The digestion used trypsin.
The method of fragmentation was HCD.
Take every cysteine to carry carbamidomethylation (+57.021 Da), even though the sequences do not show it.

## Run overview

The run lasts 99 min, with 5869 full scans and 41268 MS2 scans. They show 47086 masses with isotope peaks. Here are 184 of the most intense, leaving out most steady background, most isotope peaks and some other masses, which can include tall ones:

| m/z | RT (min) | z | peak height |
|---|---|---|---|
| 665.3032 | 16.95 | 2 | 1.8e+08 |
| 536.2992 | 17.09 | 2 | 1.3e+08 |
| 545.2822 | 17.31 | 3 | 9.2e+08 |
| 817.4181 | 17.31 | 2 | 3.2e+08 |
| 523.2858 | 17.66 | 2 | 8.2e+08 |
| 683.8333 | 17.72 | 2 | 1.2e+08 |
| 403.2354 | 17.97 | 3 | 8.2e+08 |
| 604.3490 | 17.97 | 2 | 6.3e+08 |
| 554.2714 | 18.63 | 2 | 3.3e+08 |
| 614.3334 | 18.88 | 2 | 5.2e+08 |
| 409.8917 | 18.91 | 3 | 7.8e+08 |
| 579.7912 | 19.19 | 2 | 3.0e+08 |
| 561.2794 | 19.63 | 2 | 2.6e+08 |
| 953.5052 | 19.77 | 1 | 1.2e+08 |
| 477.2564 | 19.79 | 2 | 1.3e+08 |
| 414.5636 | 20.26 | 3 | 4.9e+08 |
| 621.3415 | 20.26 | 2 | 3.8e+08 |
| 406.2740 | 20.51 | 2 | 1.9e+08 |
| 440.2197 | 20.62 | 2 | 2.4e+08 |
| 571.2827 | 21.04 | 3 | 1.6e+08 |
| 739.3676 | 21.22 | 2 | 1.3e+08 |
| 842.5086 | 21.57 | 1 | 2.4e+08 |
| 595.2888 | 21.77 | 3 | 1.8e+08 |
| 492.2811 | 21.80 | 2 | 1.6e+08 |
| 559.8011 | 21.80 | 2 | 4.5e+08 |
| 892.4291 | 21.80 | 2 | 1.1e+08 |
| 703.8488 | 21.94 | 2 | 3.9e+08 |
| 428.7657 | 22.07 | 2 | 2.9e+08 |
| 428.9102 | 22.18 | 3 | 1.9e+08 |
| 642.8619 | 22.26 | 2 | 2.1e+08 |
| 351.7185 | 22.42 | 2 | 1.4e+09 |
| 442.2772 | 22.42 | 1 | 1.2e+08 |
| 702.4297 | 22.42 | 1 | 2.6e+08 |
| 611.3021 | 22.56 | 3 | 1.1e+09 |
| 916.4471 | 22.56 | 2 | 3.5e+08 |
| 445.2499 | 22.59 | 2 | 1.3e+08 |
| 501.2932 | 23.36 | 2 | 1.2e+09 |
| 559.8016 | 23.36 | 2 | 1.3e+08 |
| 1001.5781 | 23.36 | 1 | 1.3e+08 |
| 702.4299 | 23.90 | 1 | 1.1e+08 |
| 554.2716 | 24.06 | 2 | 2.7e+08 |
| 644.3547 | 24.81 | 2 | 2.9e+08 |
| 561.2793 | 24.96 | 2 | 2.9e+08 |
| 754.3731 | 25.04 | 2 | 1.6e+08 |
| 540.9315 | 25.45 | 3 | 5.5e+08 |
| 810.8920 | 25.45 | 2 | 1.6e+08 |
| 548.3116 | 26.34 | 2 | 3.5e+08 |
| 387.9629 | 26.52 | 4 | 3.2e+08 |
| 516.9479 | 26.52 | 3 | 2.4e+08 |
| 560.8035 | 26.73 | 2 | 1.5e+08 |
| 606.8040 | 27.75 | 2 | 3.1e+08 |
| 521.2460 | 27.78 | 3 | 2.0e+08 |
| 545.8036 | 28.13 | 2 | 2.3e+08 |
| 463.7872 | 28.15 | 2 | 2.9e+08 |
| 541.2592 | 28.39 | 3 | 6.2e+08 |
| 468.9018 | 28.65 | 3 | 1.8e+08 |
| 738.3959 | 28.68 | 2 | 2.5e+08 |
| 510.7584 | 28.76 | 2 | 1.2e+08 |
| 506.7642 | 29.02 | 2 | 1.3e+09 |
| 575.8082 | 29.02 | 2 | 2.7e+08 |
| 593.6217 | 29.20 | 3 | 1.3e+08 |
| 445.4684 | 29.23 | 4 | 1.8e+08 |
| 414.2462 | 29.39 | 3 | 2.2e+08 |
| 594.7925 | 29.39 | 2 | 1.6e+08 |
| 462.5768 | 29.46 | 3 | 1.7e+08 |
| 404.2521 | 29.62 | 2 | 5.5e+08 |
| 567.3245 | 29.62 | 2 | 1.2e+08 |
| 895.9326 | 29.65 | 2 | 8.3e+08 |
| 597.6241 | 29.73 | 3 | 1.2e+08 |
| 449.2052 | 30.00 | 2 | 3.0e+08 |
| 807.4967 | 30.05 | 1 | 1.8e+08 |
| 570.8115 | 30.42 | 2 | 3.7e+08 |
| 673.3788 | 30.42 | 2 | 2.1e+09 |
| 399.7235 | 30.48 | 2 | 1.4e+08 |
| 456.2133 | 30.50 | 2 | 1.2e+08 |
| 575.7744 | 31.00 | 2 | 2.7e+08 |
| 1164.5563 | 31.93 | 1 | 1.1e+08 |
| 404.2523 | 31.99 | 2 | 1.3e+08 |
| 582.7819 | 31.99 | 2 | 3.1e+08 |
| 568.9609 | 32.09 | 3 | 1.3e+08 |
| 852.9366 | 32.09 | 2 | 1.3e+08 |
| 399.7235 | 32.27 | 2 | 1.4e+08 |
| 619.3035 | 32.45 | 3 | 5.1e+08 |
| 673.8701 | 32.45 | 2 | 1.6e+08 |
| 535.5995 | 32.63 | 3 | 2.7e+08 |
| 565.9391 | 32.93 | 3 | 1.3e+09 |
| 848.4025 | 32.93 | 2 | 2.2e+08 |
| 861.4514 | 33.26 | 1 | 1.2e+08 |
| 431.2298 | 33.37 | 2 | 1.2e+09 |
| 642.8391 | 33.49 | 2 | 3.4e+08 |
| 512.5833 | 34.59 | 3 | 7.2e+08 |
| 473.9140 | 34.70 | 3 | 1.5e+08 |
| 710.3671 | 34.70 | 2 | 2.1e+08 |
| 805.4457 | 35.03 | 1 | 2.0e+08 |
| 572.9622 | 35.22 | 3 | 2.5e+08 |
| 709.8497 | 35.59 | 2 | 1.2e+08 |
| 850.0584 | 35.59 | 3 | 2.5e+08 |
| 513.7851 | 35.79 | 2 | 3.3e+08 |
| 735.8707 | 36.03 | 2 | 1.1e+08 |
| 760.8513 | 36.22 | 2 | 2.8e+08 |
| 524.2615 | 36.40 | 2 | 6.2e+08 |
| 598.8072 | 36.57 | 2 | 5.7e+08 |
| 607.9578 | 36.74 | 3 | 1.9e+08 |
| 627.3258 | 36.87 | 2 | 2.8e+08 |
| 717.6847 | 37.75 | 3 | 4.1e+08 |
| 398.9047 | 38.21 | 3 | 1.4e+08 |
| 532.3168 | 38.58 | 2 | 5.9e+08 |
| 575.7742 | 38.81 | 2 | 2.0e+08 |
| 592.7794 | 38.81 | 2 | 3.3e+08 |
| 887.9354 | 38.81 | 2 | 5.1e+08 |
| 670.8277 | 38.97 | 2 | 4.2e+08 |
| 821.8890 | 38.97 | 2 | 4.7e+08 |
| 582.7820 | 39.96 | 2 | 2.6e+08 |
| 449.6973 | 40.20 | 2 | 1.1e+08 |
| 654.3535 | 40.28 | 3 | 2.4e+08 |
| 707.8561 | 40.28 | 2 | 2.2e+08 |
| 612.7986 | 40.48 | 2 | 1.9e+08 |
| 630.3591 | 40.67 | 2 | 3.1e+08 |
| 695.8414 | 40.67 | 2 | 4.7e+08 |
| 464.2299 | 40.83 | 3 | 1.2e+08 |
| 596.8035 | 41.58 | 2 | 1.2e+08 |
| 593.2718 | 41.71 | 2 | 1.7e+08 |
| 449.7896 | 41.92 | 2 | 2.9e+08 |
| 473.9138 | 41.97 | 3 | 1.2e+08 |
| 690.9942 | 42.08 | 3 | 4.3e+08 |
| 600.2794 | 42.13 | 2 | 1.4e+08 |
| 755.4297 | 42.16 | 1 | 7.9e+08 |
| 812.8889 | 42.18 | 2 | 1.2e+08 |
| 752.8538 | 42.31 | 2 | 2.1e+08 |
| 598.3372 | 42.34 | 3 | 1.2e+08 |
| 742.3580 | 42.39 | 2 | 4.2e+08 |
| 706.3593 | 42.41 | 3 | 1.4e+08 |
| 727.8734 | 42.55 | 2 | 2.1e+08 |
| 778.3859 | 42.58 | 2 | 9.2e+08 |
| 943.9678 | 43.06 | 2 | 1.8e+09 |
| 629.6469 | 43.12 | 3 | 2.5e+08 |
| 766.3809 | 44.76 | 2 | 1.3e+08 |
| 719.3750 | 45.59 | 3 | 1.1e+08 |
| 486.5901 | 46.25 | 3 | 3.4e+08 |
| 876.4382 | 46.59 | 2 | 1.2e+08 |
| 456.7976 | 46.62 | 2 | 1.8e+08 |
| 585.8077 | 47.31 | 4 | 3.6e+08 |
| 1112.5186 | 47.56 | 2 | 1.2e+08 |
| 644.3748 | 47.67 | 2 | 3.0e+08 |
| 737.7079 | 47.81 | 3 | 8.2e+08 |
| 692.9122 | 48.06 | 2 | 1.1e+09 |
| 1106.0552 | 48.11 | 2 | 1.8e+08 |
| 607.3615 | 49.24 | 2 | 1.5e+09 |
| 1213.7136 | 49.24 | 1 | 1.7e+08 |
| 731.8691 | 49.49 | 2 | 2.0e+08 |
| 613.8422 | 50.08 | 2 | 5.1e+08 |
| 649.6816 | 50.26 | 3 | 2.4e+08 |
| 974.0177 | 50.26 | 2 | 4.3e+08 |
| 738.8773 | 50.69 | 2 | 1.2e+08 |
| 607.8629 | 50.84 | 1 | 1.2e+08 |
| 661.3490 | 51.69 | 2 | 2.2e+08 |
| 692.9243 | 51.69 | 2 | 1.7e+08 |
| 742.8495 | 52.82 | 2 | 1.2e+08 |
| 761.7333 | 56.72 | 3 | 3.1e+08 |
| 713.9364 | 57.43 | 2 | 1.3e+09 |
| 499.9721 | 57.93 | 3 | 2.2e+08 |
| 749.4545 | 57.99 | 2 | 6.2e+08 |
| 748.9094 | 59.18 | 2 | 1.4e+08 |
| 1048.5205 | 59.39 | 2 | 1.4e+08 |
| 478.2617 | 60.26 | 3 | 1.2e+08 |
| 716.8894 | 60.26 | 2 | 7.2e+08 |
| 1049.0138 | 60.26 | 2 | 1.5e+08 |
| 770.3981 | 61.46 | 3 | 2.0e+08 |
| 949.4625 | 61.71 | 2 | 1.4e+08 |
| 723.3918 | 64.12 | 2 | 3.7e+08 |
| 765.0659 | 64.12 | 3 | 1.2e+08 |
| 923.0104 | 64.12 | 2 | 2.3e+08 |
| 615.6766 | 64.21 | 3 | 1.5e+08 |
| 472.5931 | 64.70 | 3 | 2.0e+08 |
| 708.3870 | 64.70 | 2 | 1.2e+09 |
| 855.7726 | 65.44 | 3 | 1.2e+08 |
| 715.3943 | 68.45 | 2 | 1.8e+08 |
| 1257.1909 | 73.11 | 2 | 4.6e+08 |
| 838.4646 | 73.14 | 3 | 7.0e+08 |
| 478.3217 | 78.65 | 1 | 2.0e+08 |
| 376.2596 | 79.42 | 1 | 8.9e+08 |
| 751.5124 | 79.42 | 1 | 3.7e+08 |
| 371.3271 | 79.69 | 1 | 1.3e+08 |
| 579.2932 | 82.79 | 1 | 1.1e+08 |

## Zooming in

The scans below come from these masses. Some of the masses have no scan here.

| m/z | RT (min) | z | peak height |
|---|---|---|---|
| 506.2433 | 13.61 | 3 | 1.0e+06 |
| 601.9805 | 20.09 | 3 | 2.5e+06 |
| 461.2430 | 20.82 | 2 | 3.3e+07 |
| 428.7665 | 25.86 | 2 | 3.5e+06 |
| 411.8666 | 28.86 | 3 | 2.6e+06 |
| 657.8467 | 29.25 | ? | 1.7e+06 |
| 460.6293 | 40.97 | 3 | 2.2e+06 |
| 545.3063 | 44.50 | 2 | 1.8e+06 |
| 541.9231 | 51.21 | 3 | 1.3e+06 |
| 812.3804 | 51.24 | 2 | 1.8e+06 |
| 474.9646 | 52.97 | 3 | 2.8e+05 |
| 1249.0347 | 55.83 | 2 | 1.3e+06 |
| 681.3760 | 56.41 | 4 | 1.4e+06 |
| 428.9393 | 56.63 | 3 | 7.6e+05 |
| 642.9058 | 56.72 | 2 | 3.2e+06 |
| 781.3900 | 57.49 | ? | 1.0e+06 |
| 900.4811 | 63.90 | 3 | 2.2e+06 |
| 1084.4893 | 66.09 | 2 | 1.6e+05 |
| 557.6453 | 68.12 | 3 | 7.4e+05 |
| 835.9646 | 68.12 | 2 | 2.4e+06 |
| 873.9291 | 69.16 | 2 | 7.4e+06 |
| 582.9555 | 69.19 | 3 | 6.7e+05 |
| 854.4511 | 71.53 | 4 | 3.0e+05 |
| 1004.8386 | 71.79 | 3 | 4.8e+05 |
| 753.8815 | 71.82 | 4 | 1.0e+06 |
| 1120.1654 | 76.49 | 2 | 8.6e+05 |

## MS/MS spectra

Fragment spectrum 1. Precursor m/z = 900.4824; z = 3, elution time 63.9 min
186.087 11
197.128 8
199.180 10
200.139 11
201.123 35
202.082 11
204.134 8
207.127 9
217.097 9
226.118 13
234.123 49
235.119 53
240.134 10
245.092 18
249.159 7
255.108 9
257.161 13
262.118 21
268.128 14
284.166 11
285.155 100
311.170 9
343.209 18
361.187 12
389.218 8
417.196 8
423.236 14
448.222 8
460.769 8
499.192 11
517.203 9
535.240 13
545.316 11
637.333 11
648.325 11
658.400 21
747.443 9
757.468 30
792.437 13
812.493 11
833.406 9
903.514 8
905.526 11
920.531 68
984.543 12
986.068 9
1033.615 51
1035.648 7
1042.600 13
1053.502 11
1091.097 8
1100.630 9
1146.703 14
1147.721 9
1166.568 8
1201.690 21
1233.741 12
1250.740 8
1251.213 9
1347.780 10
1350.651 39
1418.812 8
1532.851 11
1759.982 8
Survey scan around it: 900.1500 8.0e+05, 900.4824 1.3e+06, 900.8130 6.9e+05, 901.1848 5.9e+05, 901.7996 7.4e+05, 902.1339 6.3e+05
Assigned peaks: 204.134 -> y2 | 389.218 -> y4 | 545.316 -> y5 | 658.400 -> y6 | 757.468 -> y7 | 920.531 -> y8 | 460.769 -> y8++ | 1033.615 -> y9 | 1146.703 -> y10 | 1233.741 -> y11 | 1347.780 -> y12 | 1418.812 -> y13 | 1532.851 -> y14 | 1759.982 -> y16 | 285.155 -> b3 | 448.222 -> b4 | 1053.502 -> b9 | 1166.568 -> b10 | 833.406 -> b15++ | 903.514 -> y8-NH3 | 268.128 -> b3-NH3 | 257.161 -> a3 | 186.087 -> int. NA | 201.123 -> int. SL | 202.082 -> int. NS | 235.119 -> int. PH | 535.240 -> int. PHWN | 648.325 -> int. PHWNI
First choice: NGIYAPHWNINANSLLYVIRGQGK isolated at M+1 0.99

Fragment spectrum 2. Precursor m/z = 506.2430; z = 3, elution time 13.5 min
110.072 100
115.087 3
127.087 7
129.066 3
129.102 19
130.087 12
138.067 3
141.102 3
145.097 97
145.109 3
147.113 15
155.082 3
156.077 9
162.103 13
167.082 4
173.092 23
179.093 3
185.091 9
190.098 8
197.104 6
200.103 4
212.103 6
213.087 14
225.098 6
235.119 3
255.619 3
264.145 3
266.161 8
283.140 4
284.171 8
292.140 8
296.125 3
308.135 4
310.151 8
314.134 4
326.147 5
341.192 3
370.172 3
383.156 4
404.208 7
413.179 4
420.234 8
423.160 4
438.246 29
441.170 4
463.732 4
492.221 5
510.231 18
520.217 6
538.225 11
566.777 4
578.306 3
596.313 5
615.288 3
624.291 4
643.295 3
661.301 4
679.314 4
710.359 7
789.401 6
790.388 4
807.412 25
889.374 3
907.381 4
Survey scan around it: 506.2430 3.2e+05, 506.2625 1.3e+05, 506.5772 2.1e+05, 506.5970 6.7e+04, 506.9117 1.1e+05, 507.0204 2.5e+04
Assigned peaks: 147.113 -> y1 | 284.171 -> y2 | 341.192 -> y3 | 438.246 -> y4 | 596.313 -> y6 | 710.359 -> y7 | 807.412 -> y8 | 404.208 -> y8++ | 566.777 -> y11++ | 624.291 -> y12++ | 173.092 -> b2 | 129.102 -> y1-H2O | 130.087 -> y1-NH3 | 266.161 -> y2-H2O | 420.234 -> y4-H2O | 578.306 -> y6-H2O | 789.401 -> y8-H2O | 790.388 -> y8-NH3 | 463.732 -> y9-H2O++ | 615.288 -> y12-H2O++ | 155.082 -> b2-H2O | 145.097 -> a2 | 185.091 -> int. PD-CO | 197.104 -> int. SH-CO | 212.103 -> int. PN | 213.087 -> int. PD | 225.098 -> int. SH | 235.119 -> int. HP | 292.140 -> int. PGH | 296.125 -> int. PDT-H2O | 308.135 -> int. TSH-H2O | 314.134 -> int. PDT | 326.147 -> int. TSH | 370.172 -> int. PNGT | 441.170 -> int. DTSH | 538.225 -> int. PDTSH | 110.072 -> immonium H
First choice: TAPDTSHPNGTPGHK 0.99

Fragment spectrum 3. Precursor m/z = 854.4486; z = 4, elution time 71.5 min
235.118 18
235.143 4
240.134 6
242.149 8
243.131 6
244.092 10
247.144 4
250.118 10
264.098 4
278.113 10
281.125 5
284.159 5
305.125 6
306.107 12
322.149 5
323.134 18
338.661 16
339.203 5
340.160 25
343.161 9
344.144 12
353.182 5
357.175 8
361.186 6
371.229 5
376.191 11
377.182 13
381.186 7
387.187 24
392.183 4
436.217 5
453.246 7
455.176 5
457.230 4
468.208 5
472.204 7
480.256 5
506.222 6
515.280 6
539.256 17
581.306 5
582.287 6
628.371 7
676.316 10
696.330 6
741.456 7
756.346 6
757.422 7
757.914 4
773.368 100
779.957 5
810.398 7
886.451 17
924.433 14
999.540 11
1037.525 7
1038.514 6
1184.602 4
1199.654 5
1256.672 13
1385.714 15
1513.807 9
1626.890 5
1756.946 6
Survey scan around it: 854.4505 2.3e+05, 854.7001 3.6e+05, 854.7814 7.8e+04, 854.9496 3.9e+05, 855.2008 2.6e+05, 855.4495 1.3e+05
Assigned peaks: 376.191 -> y3 | 539.256 -> y4 | 676.316 -> y5 | 338.661 -> y5++ | 773.368 -> y6 | 387.187 -> y6++ | 886.451 -> y7 | 999.540 -> y8 | 1199.654 -> y10 | 1256.672 -> y11 | 1385.714 -> y12 | 1513.807 -> y13 | 1626.890 -> y14 | 340.160 -> b3 | 453.246 -> b4 | 581.306 -> b5 | 696.330 -> b6 | 924.433 -> b8 | 1037.525 -> b9 | 1184.602 -> b10 | 756.346 -> y6-NH3 | 322.149 -> b3-H2O | 323.134 -> b3-NH3 | 436.217 -> b4-NH3 | 235.118 -> int. PH | 242.149 -> int. QL | 243.131 -> int. EI | 244.092 -> int. QD | 247.144 -> int. FV | 250.118 -> int. NY-CO | 278.113 -> int. NY | 339.203 -> int. PQL | 344.144 -> int. DLD | 357.175 -> int. LQD | 361.186 -> int. FVN | 371.229 -> int. EIK | 377.182 -> int. VNY | 392.183 -> int. YVE | 457.230 -> int. DLDI | 472.204 -> int. QDLD | 506.222 -> int. NYVE | 582.287 -> int. PQLQD
First choice: NPQLQDLDIFVNYVEIKEGSLLLPHYNSR 0.99

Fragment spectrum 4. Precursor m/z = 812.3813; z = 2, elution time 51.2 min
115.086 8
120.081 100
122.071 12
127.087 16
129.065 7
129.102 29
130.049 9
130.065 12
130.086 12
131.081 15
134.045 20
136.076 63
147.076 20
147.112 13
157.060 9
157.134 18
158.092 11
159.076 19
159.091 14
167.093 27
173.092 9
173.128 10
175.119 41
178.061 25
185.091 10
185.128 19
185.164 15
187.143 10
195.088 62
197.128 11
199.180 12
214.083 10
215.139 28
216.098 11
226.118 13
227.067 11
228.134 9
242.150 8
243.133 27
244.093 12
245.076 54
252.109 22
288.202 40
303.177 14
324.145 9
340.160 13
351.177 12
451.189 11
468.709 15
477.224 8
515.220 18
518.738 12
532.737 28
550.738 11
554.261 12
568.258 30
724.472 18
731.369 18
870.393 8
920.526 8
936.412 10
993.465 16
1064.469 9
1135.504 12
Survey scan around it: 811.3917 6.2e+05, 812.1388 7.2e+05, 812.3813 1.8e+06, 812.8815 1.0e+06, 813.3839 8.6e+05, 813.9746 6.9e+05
Assigned peaks: 134.045 -> y1 | 195.088 -> b2 | 252.109 -> b3 | 351.177 -> b4 | 936.412 -> b8 | 468.709 -> b8++ | 1064.469 -> b9 | 532.737 -> b9++ | 1135.504 -> b10 | 568.258 -> b10++ | 245.076 -> y2-H2O | 167.093 -> a2 | 120.081 -> immonium F | 159.091 -> immonium W
First choice: GHGVWHFDQALLED 0.99

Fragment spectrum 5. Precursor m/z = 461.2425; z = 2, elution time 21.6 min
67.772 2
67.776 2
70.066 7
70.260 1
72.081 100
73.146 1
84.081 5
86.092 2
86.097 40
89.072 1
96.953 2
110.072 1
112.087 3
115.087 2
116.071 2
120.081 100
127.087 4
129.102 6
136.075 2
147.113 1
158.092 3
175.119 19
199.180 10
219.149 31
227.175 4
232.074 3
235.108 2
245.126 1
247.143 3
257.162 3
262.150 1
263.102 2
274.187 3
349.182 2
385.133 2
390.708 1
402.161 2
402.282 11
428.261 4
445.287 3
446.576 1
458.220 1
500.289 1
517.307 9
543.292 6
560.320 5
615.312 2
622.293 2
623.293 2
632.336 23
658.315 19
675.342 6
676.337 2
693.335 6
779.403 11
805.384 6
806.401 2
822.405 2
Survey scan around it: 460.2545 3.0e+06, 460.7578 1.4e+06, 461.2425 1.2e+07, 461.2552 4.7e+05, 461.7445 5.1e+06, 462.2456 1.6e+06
Assigned peaks: 175.119 -> y1 | 274.187 -> y2 | 445.287 -> y3 | 560.320 -> y4 | 675.342 -> y5 | 822.405 -> y6 | 247.143 -> b2 | 158.092 -> y1-NH3 | 257.162 -> y2-NH3 | 428.261 -> y3-NH3 | 543.292 -> y4-NH3 | 658.315 -> y5-NH3 | 805.384 -> y6-NH3 | 219.149 -> a2 | 235.108 -> int. FD-CO | 263.102 -> int. FD | 402.161 -> int. DDK(+43.01) | 72.081 -> immonium V | 112.087 -> immonium R-NH3 | 120.081 -> immonium F
First choice: VFDDK(+43.01)VR 0.80 / (+43.01)-VFDDKVR 0.10
Too few site-determining ions to place the modification firmly.

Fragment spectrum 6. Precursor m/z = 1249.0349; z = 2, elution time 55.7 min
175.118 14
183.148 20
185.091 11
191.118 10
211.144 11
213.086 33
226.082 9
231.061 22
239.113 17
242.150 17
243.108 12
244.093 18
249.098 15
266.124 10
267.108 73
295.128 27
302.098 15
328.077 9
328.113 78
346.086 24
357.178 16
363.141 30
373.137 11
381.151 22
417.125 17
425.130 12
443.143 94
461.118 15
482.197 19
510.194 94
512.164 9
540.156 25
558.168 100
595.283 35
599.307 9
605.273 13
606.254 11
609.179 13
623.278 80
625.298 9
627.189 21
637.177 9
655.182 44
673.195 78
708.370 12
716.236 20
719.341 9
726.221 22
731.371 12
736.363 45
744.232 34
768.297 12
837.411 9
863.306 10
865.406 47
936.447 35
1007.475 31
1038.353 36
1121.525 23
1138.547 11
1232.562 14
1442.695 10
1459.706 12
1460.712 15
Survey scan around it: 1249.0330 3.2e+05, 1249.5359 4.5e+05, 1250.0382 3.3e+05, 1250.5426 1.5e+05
Assigned peaks: 295.128 -> y2 | 1038.353 -> y9 | 267.108 -> b2 | 381.151 -> b3 | 510.194 -> b4 | 623.278 -> b5 | 736.363 -> b6 | 865.406 -> b7 | 936.447 -> b8 | 1007.475 -> b9 | 1121.525 -> b10 | 625.298 -> b11++ | 1459.706 -> b13 | 249.098 -> b2-H2O | 363.141 -> b3-H2O | 605.273 -> b5-H2O | 606.254 -> b5-NH3 | 719.341 -> b6-NH3 | 1232.562 -> b11-NH3 | 1442.695 -> b13-NH3 | 239.113 -> a2 | 482.197 -> a4 | 595.283 -> a5 | 708.370 -> a6 | 837.411 -> a7 | 302.098 -> int. DDA | 328.113 -> int. PDD | 346.086 -> int. DDD | 357.178 -> int. NEI | 373.137 -> int. ENE | 417.125 -> int. DDDA | 443.143 -> int. PDDD | 461.118 -> int. DDDD | 558.168 -> int. PDDDD | 673.195 -> int. PDDDDD | 1460.712 -> b13 13C
First choice: HENEILEAANQPLPDDDDDAFE 0.50 / HENEIIEAANQPLPDDDDDAFE 0.50
I/L variants: identical fragment masses.

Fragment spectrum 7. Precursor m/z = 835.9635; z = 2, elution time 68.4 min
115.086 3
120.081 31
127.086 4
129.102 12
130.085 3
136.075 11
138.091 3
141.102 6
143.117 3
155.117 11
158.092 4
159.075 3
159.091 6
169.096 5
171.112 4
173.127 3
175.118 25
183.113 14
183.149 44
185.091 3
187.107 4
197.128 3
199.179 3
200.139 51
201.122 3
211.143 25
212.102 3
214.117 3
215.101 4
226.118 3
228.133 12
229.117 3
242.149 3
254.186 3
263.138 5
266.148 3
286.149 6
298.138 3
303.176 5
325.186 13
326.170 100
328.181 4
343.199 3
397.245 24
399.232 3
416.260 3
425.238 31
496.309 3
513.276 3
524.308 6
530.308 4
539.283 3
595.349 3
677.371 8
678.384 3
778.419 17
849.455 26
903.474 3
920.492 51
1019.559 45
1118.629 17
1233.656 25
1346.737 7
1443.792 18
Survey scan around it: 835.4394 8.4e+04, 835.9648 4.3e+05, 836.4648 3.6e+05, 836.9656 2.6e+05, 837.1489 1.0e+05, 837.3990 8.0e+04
Assigned peaks: 175.118 -> y1 | 303.176 -> y2 | 416.260 -> y3 | 530.308 -> y4 | 677.371 -> y5 | 778.419 -> y6 | 849.455 -> y7 | 920.492 -> y8 | 1019.559 -> y9 | 1118.629 -> y10 | 1233.656 -> y11 | 1346.737 -> y12 | 1443.792 -> y13 | 228.133 -> b2 | 325.186 -> b3 | 158.092 -> y1-NH3 | 286.149 -> y2-NH3 | 399.232 -> y3-NH3 | 513.276 -> y4-NH3 | 903.474 -> y8-NH3 | 200.139 -> a2 | 143.117 -> int. VA-CO | 171.112 -> int. VA | 183.149 -> int. LP-CO | 187.107 -> int. DV-CO | 201.122 -> int. LD-CO | 211.143 -> int. LP | 215.101 -> int. DV | 229.117 -> int. LD | 242.149 -> int. LQ | 326.170 -> int. PLD | 343.199 -> int. VAAT | 425.238 -> int. PLDV | 524.308 -> int. PLDVV | 120.081 -> immonium F
First choice: NLPLDVVAATFNLQR 0.99

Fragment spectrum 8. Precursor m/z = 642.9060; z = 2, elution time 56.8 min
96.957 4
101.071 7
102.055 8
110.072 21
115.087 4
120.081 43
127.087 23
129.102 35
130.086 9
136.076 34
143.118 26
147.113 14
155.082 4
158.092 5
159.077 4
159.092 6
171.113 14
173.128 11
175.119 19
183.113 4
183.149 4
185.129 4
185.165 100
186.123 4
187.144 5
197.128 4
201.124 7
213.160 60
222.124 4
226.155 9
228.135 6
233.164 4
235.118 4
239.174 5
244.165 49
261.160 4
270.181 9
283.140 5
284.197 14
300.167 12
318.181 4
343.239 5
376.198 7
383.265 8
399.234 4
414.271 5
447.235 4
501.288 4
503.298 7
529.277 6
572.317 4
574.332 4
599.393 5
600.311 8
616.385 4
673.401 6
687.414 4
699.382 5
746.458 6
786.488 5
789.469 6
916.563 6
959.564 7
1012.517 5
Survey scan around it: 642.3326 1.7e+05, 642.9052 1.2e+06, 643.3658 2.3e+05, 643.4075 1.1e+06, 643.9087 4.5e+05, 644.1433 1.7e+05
Assigned peaks: 147.113 -> y1 | 244.165 -> y2 | 414.271 -> y4 | 789.469 -> y7 | 959.564 -> y9 | 213.160 -> b2 | 383.265 -> b4 | 129.102 -> y1-H2O | 130.086 -> y1-NH3 | 226.155 -> y2-H2O | 185.165 -> a2 | 143.118 -> int. IG-CO | 171.113 -> int. IG | 197.128 -> int. VP | 233.164 -> int. LF-CO | 261.160 -> int. LF | 270.181 -> int. VIG | 284.197 -> int. IGL | 300.167 -> int. GK(+43.01)A | 318.181 -> int. GLF | 376.198 -> int. FGK(+43.01) | 399.234 -> int. GK(+43.01)AV | 447.235 -> int. FGK(+43.01)A | 120.081 -> immonium F
First choice: IVIGLFGK(+43.01)AVPK 0.85

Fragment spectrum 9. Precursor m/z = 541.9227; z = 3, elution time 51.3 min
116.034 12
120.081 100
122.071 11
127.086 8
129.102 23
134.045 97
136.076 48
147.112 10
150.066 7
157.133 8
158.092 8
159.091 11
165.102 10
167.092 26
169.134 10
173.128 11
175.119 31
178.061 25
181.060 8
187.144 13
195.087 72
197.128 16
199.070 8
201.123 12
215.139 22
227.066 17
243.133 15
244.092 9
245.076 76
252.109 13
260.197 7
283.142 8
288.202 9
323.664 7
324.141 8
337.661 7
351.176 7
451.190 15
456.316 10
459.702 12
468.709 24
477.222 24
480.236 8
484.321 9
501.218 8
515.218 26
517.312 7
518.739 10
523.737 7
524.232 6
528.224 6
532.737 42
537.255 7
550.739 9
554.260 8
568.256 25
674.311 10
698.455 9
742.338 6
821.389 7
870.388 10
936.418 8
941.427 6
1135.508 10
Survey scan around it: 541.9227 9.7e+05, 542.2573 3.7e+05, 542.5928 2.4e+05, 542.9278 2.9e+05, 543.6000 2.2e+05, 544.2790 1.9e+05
Same neutral mass as scan 4, at another charge and at about the same time. Shared peaks include that scan's b3, b4, b8, b8++, b9++, b10, b10++ and y1.
Assigned peaks: 134.045 -> y1 | 195.087 -> b2 | 252.109 -> b3 | 351.176 -> b4 | 537.255 -> b5 | 674.311 -> b6 | 337.661 -> b6++ | 821.389 -> b7 | 936.418 -> b8 | 468.709 -> b8++ | 532.737 -> b9++ | 1135.508 -> b10 | 568.256 -> b10++ | 116.034 -> y1-H2O | 245.076 -> y2-H2O | 459.702 -> b8-H2O++ | 523.737 -> b9-H2O++ | 167.092 -> a2 | 215.139 -> int. LE-CO | 243.133 -> int. LE | 244.092 -> int. DQ | 480.236 -> int. HGVW | 120.081 -> immonium F | 159.091 -> immonium W
First choice: GHGVWHFDQALLED 0.99

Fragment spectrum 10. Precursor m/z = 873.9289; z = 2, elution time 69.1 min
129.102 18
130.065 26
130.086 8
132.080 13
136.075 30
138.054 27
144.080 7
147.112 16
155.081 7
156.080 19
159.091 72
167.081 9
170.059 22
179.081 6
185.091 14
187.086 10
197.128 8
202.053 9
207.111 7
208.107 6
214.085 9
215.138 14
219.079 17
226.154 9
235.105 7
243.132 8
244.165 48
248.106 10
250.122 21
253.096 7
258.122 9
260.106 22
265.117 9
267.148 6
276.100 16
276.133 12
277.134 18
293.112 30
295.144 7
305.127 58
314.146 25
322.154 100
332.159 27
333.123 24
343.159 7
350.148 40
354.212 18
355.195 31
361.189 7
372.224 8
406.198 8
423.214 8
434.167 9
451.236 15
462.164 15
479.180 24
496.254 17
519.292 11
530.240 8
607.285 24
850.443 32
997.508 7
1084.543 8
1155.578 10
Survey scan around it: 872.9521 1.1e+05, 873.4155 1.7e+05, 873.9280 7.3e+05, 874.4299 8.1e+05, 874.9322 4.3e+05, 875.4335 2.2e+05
Assigned peaks: 147.112 -> y1 | 244.165 -> y2 | 372.224 -> y3 | 519.292 -> y4 | 850.443 -> y7 | 997.508 -> y8 | 1084.543 -> y9 | 1155.578 -> y10 | 350.148 -> b2 | 129.102 -> y1-H2O | 130.086 -> y1-NH3 | 226.154 -> y2-H2O | 354.212 -> y3-H2O | 355.195 -> y3-NH3 | 322.154 -> a2 | 314.146 -> int. SFP-H2O | 332.159 -> int. SFP | 406.198 -> int. YEI | 607.285 -> int. PSFFQ | 136.075 -> immonium Y | 159.091 -> immonium W
First choice: WYEIASFPSFFQPK 0.99

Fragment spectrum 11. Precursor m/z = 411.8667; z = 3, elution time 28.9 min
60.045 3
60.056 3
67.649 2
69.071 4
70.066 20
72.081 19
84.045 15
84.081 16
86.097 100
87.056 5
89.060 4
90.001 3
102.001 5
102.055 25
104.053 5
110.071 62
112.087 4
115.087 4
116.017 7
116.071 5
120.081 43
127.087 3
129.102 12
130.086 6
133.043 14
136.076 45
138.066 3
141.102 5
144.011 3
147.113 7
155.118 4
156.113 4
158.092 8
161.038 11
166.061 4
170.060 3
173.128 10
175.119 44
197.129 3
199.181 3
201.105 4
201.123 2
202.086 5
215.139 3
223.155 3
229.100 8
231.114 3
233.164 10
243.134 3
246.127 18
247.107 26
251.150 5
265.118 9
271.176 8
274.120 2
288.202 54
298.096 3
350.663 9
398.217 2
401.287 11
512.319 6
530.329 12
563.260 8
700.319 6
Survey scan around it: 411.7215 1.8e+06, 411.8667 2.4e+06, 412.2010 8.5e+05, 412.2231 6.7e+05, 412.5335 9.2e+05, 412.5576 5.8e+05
Assigned peaks: 175.119 -> y1 | 288.202 -> y2 | 563.260 -> y4 | 700.319 -> y5 | 350.663 -> y5++ | 274.120 -> b2 | 158.092 -> y1-NH3 | 271.176 -> y2-NH3 | 133.043 -> a1 | 246.127 -> a2 | 223.155 -> int. IH-CO | 251.150 -> int. IH | 298.096 -> int. HC | 398.217 -> int. FIH | 86.097 -> immonium L/I | 110.071 -> immonium H | 112.087 -> immonium R-NH3 | 120.081 -> immonium F
First choice: CIFIHCDIR 0.98

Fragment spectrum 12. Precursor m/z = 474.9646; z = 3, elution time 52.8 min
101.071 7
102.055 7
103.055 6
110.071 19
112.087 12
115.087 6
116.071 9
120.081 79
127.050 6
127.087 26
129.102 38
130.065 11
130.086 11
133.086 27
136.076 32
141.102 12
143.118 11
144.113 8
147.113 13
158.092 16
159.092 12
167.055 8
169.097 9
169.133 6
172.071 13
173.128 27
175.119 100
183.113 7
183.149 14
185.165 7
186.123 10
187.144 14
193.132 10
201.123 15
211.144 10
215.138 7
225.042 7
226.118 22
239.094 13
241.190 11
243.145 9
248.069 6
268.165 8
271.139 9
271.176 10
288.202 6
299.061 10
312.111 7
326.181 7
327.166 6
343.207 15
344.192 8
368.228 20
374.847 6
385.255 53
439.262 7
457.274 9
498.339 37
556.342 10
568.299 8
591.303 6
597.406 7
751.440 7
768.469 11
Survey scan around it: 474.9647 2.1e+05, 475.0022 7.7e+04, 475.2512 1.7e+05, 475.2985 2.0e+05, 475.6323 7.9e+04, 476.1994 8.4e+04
Assigned peaks: 175.119 -> y1 | 288.202 -> y2 | 385.255 -> y3 | 193.132 -> y3++ | 498.339 -> y4 | 597.406 -> y5 | 768.469 -> y7 | 243.145 -> b2 | 344.192 -> b3 | 457.274 -> b4 | 556.342 -> b5 | 158.092 -> y1-NH3 | 271.176 -> y2-NH3 | 368.228 -> y3-NH3 | 751.440 -> y7-NH3 | 226.118 -> b2-NH3 | 326.181 -> b3-H2O | 327.166 -> b3-NH3 | 439.262 -> b4-H2O | 144.113 -> a1 | 271.139 -> int. VGN | 112.087 -> immonium R-NH3
First choice: (+43.01)-KATLVVGNVLPLR 0.50 / K(+43.01)ATLVVGNVLPLR 0.30 / (+43.01)-KATLVVGNVLPIR 0.05

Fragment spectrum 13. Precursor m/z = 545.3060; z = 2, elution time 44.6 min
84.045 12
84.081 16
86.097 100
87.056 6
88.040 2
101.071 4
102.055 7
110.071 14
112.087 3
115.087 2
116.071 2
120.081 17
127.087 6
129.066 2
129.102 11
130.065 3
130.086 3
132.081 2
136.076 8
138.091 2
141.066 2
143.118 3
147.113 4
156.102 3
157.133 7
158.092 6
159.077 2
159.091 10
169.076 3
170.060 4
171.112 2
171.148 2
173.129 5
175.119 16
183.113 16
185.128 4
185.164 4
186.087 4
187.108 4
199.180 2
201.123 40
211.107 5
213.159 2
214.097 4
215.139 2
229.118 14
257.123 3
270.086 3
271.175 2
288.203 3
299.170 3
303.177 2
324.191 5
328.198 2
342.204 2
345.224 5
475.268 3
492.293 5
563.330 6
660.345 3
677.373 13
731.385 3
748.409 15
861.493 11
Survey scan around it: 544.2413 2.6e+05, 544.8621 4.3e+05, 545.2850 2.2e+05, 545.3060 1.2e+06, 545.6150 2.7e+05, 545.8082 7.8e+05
Assigned peaks: 175.119 -> y1 | 288.203 -> y2 | 345.224 -> y3 | 492.293 -> y4 | 563.330 -> y5 | 677.373 -> y6 | 748.409 -> y7 | 861.493 -> y8 | 229.118 -> b2 | 342.204 -> b3 | 158.092 -> y1-NH3 | 271.175 -> y2-NH3 | 328.198 -> y3-NH3 | 475.268 -> y4-NH3 | 660.345 -> y6-NH3 | 731.385 -> y7-NH3 | 211.107 -> b2-H2O | 324.191 -> b3-H2O | 102.055 -> a1 | 201.123 -> a2 | 143.118 -> int. GL-CO | 157.133 -> int. LA-CO | 171.112 -> int. GL | 185.128 -> int. LA | 185.164 -> int. VL-CO | 186.087 -> int. AN | 213.159 -> int. VL | 257.123 -> int. ANA | 299.170 -> int. LAN | 84.045 -> immonium E-H2O | 86.097 -> immonium L/I | 87.056 -> immonium N | 112.087 -> immonium R-NH3 | 120.081 -> immonium F
First choice: EVLANAFGLR 0.99

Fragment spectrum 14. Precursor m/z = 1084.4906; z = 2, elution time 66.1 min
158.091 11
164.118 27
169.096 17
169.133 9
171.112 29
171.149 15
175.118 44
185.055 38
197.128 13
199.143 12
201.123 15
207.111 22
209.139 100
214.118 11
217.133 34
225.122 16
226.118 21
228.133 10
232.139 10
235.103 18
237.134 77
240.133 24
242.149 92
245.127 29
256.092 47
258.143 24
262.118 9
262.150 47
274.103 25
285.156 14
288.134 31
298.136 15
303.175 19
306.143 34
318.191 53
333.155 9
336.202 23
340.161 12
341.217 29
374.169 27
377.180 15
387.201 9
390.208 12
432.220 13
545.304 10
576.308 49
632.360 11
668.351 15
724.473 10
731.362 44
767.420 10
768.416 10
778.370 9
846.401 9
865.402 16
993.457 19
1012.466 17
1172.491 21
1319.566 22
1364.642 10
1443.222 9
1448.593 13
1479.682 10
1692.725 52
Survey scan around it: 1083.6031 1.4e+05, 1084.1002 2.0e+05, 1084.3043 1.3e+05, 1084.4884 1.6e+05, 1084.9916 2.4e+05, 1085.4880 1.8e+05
Assigned peaks: 175.118 -> y1 | 390.208 -> y4 | 576.308 -> y6 | 778.370 -> y8 | 865.402 -> y9 | 1012.466 -> y10 | 1172.491 -> y11 | 1319.566 -> y12 | 1692.725 -> y15 | 171.112 -> b2 | 258.143 -> b3 | 158.091 -> y1-NH3 | 240.133 -> b3-H2O | 387.201 -> b4-H2O | 214.118 -> int. VGG | 288.134 -> int. ASF-H2O | 306.143 -> int. ASF | 374.169 -> int. PFE | 377.180 -> int. ASFA
First choice: VASFAPFEFCFSSDSVGGTR 0.99

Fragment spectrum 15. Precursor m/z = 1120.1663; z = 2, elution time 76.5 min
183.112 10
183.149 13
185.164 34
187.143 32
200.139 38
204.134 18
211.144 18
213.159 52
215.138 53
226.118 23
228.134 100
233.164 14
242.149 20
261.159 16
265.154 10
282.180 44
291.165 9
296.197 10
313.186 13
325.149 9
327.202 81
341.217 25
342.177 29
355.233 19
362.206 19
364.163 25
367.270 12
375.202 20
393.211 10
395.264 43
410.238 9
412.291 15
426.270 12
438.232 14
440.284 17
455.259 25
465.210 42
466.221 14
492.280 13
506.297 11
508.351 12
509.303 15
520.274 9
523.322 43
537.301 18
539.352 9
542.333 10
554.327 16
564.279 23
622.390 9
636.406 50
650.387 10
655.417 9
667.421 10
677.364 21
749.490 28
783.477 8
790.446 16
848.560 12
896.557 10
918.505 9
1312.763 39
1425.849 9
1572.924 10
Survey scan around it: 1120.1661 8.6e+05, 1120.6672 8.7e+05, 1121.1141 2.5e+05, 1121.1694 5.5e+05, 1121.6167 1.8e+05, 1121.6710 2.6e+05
Assigned peaks: 204.134 -> y2 | 364.163 -> y3 | 465.210 -> y4 | 564.279 -> y5 | 677.364 -> y6 | 790.446 -> y7 | 918.505 -> y8 | 1312.763 -> y12 | 1425.849 -> y13 | 1572.924 -> y14 | 213.159 -> b2 | 327.202 -> b3 | 440.284 -> b4 | 554.327 -> b5 | 537.301 -> b5-NH3 | 650.387 -> b6-NH3 | 185.164 -> a2 | 412.291 -> a4 | 282.180 -> int. PLA | 313.186 -> int. ALQ | 341.217 -> int. LNL | 342.177 -> int. NLN | 355.233 -> int. LQL | 375.202 -> int. NIF | 395.264 -> int. LPLA | 426.270 -> int. LALQ | 455.259 -> int. LNLN | 523.322 -> int. PLALQ | 636.406 -> int. PLALQL
First choice: VLNLNIFLPLALQLLVTCGK 0.99

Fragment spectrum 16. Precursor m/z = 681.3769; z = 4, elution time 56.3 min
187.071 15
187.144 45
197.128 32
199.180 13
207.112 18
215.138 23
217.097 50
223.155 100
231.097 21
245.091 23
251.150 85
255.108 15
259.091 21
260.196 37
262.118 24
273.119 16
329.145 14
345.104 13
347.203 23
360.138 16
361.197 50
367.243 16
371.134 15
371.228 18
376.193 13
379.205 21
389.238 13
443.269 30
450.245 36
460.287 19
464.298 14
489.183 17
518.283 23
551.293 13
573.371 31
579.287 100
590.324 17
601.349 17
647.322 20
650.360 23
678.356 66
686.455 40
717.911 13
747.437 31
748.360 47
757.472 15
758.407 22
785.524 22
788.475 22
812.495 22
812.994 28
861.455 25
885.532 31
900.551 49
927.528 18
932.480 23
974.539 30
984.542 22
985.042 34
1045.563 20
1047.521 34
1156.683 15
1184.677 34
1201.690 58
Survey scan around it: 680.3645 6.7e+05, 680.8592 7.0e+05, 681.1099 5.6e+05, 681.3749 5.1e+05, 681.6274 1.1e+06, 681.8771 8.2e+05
Assigned peaks: 260.196 -> y2 | 389.238 -> y3 | 518.283 -> y4 | 647.322 -> y5 | 861.455 -> y7 | 1047.521 -> y9 | 974.539 -> y17++ | 251.150 -> b2 | 379.205 -> b3 | 450.245 -> b4 | 579.287 -> b5 | 678.356 -> b6 | 717.911 -> b13++ | 371.228 -> y3-H2O | 361.197 -> b3-H2O | 223.155 -> a2 | 551.293 -> a5 | 650.360 -> a6 | 187.071 -> int. GE | 187.144 -> int. IT-CO | 197.128 -> int. VP | 215.138 -> int. IT | 231.097 -> int. TE | 259.091 -> int. EE | 329.145 -> int. QAE | 360.138 -> int. TEE | 367.243 -> int. PLR | 464.298 -> int. PPLR | 489.183 -> int. TEEE
First choice: HIQAEVPPLRPPVQLGEITEEELK 0.99

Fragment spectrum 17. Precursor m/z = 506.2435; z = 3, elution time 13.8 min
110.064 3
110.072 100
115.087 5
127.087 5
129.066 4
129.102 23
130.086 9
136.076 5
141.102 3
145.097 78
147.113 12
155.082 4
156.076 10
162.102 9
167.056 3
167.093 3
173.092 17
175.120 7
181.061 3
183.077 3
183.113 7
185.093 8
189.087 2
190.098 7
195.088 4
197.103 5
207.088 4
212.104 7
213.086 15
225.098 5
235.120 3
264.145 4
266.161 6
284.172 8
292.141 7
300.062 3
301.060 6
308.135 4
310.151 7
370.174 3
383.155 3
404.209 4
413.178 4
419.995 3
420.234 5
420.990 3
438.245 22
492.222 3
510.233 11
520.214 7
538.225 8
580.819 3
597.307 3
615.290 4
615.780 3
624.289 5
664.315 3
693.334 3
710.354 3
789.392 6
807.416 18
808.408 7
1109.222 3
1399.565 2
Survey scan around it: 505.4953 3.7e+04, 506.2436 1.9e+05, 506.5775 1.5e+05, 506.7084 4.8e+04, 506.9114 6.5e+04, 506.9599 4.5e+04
Same precursor as scan 2 and at about the same time. Shared peaks include scan 2's b2, y1, y2, y4, y7, y8, y8++ and y12++.
Assigned peaks: 147.113 -> y1 | 284.172 -> y2 | 438.245 -> y4 | 710.354 -> y7 | 807.416 -> y8 | 404.209 -> y8++ | 624.289 -> y12++ | 173.092 -> b2 | 129.102 -> y1-H2O | 130.086 -> y1-NH3 | 266.161 -> y2-H2O | 420.234 -> y4-H2O | 693.334 -> y7-NH3 | 789.392 -> y8-H2O | 615.290 -> y12-H2O++ | 615.780 -> y12-NH3++ | 664.315 -> y13-NH3++ | 155.082 -> b2-H2O | 145.097 -> a2 | 167.093 -> int. GH-CO | 185.093 -> int. PD-CO | 189.087 -> int. TS | 195.088 -> int. GH | 197.103 -> int. SH-CO | 207.088 -> int. SH-H2O | 212.104 -> int. PN | 213.086 -> int. PD | 225.098 -> int. SH | 235.120 -> int. HP | 292.141 -> int. PGH | 370.174 -> int. PNGT | 538.225 -> int. PDTSH | 110.072 -> immonium H
First choice: TAPDTSHPNGTPGHK 0.99

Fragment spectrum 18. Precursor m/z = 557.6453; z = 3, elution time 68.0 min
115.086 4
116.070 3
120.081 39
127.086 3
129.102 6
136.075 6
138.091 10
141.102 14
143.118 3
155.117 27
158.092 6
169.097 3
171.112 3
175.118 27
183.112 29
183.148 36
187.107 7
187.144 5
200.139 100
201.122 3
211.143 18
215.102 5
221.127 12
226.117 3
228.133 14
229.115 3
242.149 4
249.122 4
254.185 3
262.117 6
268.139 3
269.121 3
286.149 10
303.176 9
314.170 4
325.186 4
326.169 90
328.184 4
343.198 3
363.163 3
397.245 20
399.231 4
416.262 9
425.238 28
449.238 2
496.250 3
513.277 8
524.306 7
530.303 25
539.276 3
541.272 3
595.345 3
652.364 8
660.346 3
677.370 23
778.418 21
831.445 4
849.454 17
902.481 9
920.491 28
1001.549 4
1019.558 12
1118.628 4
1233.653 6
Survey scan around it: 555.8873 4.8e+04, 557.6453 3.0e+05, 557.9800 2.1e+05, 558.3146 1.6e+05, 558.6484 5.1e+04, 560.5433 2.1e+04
Same neutral mass as scan 7, in a different charge state and at about the same time. Recurring here: that scan's y4, y5, y6, y7, y8, y9, y10 and y11.
Assigned peaks: 175.118 -> y1 | 303.176 -> y2 | 416.262 -> y3 | 530.303 -> y4 | 677.370 -> y5 | 778.418 -> y6 | 849.454 -> y7 | 920.491 -> y8 | 1019.558 -> y9 | 1118.628 -> y10 | 1233.653 -> y11 | 228.133 -> b2 | 325.186 -> b3 | 652.364 -> b6 | 158.092 -> y1-NH3 | 286.149 -> y2-NH3 | 399.231 -> y3-NH3 | 513.277 -> y4-NH3 | 660.346 -> y5-NH3 | 831.445 -> y7-H2O | 902.481 -> y8-H2O | 1001.549 -> y9-H2O | 200.139 -> a2 | 143.118 -> int. VA-CO | 171.112 -> int. VA | 183.148 -> int. LP-CO | 187.107 -> int. DV-CO | 211.143 -> int. LP | 215.102 -> int. DV | 221.127 -> int. TF-CO | 242.149 -> int. LQ | 249.122 -> int. TF | 262.117 -> int. FN | 314.170 -> int. DVV | 326.169 -> int. PLD | 328.184 -> int. LDV | 343.198 -> int. VAAT | 363.163 -> int. TFN | 425.238 -> int. PLDV | 524.306 -> int. PLDVV | 595.345 -> int. PLDVVA | 120.081 -> immonium F
First choice: NLPLDVVAATFNLQR 0.99

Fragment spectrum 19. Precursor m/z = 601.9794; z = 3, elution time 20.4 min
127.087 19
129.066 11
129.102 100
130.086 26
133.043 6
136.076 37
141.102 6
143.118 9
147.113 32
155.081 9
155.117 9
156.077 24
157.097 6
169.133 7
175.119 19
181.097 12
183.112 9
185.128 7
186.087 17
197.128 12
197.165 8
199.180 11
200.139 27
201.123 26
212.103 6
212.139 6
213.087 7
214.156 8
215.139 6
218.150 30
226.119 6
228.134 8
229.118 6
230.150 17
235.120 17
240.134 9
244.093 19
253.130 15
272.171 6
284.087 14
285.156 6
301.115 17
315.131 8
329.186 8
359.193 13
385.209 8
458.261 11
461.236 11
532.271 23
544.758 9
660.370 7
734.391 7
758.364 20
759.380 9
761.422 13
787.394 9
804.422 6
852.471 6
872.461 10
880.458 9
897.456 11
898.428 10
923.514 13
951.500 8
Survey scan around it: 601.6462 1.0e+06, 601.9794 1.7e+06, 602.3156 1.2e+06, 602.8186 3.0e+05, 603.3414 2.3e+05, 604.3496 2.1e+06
Assigned peaks: 175.119 -> y1 | 230.150 -> b2 | 359.193 -> b3 | 458.261 -> b4 | 758.364 -> b7 | 212.139 -> b2-H2O
First choice: TKEVGQDIQSKAQDTR 0.90

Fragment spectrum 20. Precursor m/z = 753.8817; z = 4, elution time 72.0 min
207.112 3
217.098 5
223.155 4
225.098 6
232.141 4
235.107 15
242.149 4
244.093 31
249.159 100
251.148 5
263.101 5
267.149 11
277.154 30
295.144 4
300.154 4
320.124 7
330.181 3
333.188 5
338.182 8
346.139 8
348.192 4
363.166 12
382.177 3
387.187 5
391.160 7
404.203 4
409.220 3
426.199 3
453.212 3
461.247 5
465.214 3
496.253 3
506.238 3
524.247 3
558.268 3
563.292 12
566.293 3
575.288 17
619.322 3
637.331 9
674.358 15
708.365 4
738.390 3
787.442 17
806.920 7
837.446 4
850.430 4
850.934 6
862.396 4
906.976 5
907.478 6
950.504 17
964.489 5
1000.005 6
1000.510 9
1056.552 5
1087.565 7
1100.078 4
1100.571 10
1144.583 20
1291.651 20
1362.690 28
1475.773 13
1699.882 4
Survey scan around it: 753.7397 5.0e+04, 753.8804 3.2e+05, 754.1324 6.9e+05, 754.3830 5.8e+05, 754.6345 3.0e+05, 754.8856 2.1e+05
Assigned peaks: 232.141 -> y2 | 333.188 -> y3 | 461.247 -> y4 | 575.288 -> y5 | 674.358 -> y6 | 787.442 -> y7 | 950.504 -> y8 | 1087.565 -> y9 | 1144.583 -> y10 | 1291.651 -> y11 | 1362.690 -> y12 | 1475.773 -> y13 | 738.390 -> y13++ | 806.920 -> y14++ | 850.430 -> y15++ | 906.976 -> y16++ | 964.489 -> y17++ | 1000.005 -> y18++ | 1056.552 -> y19++ | 1100.078 -> y20++ | 277.154 -> b2 | 348.192 -> b3 | 558.268 -> y5-NH3 | 637.331 -> y11-H2O++ | 330.181 -> b3-H2O | 249.159 -> a2 | 207.112 -> int. FS-CO | 217.098 -> int. FS-H2O | 223.155 -> int. HL-CO | 225.098 -> int. SH | 235.107 -> int. FS | 242.149 -> int. LAG | 244.093 -> int. AGD | 251.148 -> int. HL | 263.101 -> int. DF | 267.149 -> int. FF-CO | 295.144 -> int. FF | 300.154 -> int. LAD | 320.124 -> int. GDF | 338.182 -> int. LSH | 382.177 -> int. FFS | 387.187 -> int. SLAD | 391.160 -> int. AGDF | 409.220 -> int. SHLA | 453.212 -> int. DLSH | 850.934 -> y15++ 13C | 907.478 -> y16++ 13C | 1000.510 -> y18++ 13C | 1100.571 -> y20++ 13C
First choice: YLAGDFFSLADLSHLAFGHYLVNQTGR 0.99

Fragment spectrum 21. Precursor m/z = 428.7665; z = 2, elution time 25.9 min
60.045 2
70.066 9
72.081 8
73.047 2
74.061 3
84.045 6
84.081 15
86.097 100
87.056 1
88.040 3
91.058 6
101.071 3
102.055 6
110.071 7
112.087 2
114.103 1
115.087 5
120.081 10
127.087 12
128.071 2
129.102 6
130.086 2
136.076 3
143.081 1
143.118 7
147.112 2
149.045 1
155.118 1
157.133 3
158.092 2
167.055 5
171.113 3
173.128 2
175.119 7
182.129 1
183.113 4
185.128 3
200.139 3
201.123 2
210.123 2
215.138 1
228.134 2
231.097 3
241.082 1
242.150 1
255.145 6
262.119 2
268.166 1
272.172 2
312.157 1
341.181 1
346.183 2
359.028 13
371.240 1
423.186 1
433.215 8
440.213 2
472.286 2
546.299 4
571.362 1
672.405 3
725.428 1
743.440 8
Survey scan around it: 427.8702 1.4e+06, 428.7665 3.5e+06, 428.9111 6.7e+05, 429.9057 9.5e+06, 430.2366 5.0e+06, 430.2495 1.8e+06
Assigned peaks: 175.119 -> y1 | 272.172 -> y2 | 743.440 -> y7 | 201.123 -> b2 | 158.092 -> y1-NH3 | 255.145 -> y2-NH3 | 228.134 -> y4-NH3++ | 725.428 -> y7-H2O | 183.113 -> b2-H2O | 173.128 -> a2 | 157.133 -> int. IA-CO | 185.128 -> int. IA | 60.045 -> immonium S | 70.066 -> immonium P | 86.097 -> immonium L/I | 112.087 -> immonium R-NH3
First choice: LSIASIPR 0.75

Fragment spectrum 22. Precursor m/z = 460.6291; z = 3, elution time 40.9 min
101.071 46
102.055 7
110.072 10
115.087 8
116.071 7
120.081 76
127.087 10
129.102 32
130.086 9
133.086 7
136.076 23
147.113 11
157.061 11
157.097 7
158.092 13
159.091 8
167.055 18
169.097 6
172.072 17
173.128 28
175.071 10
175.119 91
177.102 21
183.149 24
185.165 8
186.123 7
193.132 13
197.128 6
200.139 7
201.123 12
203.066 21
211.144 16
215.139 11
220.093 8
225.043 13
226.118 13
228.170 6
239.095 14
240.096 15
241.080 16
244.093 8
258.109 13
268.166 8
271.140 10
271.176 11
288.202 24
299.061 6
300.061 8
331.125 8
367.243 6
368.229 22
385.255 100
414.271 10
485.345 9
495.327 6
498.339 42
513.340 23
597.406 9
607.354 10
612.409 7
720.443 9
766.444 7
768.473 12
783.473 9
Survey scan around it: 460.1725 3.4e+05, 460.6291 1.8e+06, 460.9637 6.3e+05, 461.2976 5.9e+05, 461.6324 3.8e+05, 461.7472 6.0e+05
Assigned peaks: 175.119 -> y1 | 288.202 -> y2 | 385.255 -> y3 | 193.132 -> y3++ | 498.339 -> y4 | 597.406 -> y5 | 768.473 -> y7 | 200.139 -> b2 | 414.271 -> b4 | 513.340 -> b5 | 612.409 -> b6 | 783.473 -> b8 | 158.092 -> y1-NH3 | 271.176 -> y2-NH3 | 367.243 -> y3-H2O | 368.229 -> y3-NH3 | 495.327 -> b5-H2O | 766.444 -> b8-NH3 | 485.345 -> a5 | 271.140 -> int. VGN
First choice: KATLVVGNVLPLR 0.75 / KATLVVGNVLPIR 0.25
I/L variants: identical fragment masses.

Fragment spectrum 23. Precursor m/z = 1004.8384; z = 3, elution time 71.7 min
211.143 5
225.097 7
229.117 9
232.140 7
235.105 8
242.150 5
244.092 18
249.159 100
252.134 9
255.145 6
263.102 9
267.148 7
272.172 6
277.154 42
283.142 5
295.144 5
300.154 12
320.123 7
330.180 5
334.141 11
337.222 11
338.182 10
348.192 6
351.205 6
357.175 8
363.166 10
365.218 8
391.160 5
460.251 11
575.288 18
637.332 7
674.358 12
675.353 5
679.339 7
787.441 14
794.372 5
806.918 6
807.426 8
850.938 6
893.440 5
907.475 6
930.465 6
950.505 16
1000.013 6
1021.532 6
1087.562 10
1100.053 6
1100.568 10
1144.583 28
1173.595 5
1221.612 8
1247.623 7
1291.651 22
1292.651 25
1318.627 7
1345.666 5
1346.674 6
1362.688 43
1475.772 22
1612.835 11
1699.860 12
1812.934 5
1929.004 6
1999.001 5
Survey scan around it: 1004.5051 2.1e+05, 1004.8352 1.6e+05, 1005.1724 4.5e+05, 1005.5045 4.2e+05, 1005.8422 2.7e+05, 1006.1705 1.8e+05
Same neutral mass as scan 20, in a different charge state and at about the same time. Shared peaks include scan 20's y8, y9, y10, y11, y12, y13, y14++ and y18++.
Assigned peaks: 232.140 -> y2 | 575.288 -> y5 | 674.358 -> y6 | 787.441 -> y7 | 950.505 -> y8 | 1087.562 -> y9 | 1144.583 -> y10 | 1291.651 -> y11 | 1362.688 -> y12 | 1475.772 -> y13 | 1612.835 -> y14 | 806.918 -> y14++ | 1699.860 -> y15 | 1812.934 -> y16 | 1999.001 -> y18 | 1000.013 -> y18++ | 1173.595 -> y21++ | 277.154 -> b2 | 348.192 -> b3 | 1345.666 -> y12-NH3 | 330.180 -> b3-H2O | 249.159 -> a2 | 225.097 -> int. SH | 229.117 -> int. DL | 235.105 -> int. FS | 242.150 -> int. LAG | 244.092 -> int. AGD | 263.102 -> int. DF | 267.148 -> int. FF-CO | 295.144 -> int. FF | 300.154 -> int. LAD | 320.123 -> int. GDF | 338.182 -> int. LSH | 357.175 -> int. LAGD | 391.160 -> int. AGDF | 807.426 -> y14++ 13C | 1292.651 -> y11 13C | 1346.674 -> y12-NH3 13C
First choice: YLAGDFFSLADLSHLAFGHYLVNQTGR 0.99

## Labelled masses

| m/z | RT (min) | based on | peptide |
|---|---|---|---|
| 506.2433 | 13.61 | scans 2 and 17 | TAPDTSHPNGTPGHK |
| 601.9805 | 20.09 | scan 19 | TKEVGQDIQSKAQDTR |
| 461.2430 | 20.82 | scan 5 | VFDDK(+43.01)VR (site uncertain) |
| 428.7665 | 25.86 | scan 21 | LSIASIPR (uncertain) |
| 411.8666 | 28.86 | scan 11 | CIFIHCDIR |
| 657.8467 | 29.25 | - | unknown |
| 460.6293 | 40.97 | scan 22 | KATLVVGNVLPLR (I or L uncertain) |
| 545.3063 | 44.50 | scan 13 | EVLANAFGLR |
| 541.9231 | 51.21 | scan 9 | GHGVWHFDQALLED |
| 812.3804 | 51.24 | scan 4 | GHGVWHFDQALLED |
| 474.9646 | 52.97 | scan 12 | (+43.01)-KATLVVGNVLPLR (site uncertain) |
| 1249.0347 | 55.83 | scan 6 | HENEILEAANQPLPDDDDDAFE (I or L uncertain) |
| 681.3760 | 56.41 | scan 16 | HIQAEVPPLRPPVQLGEITEEELK |
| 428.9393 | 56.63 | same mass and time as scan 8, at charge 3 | IVIGLFGK(+43.01)AVPK |
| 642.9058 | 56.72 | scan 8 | IVIGLFGK(+43.01)AVPK |
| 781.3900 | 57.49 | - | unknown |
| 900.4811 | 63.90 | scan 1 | NGIYAPHWNINANSLLYVIRGQGK isolated at M+1 |
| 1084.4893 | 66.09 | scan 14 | VASFAPFEFCFSSDSVGGTR |
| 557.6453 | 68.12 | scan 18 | NLPLDVVAATFNLQR |
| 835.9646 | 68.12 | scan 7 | NLPLDVVAATFNLQR |
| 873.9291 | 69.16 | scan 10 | WYEIASFPSFFQPK |
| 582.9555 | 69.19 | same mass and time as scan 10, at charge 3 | WYEIASFPSFFQPK |
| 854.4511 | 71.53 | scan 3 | NPQLQDLDIFVNYVEIKEGSLLLPHYNSR |
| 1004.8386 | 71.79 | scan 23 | YLAGDFFSLADLSHLAFGHYLVNQTGR |
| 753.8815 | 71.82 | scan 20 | YLAGDFFSLADLSHLAFGHYLVNQTGR |
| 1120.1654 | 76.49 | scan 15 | VLNLNIFLPLALQLLVTCGK |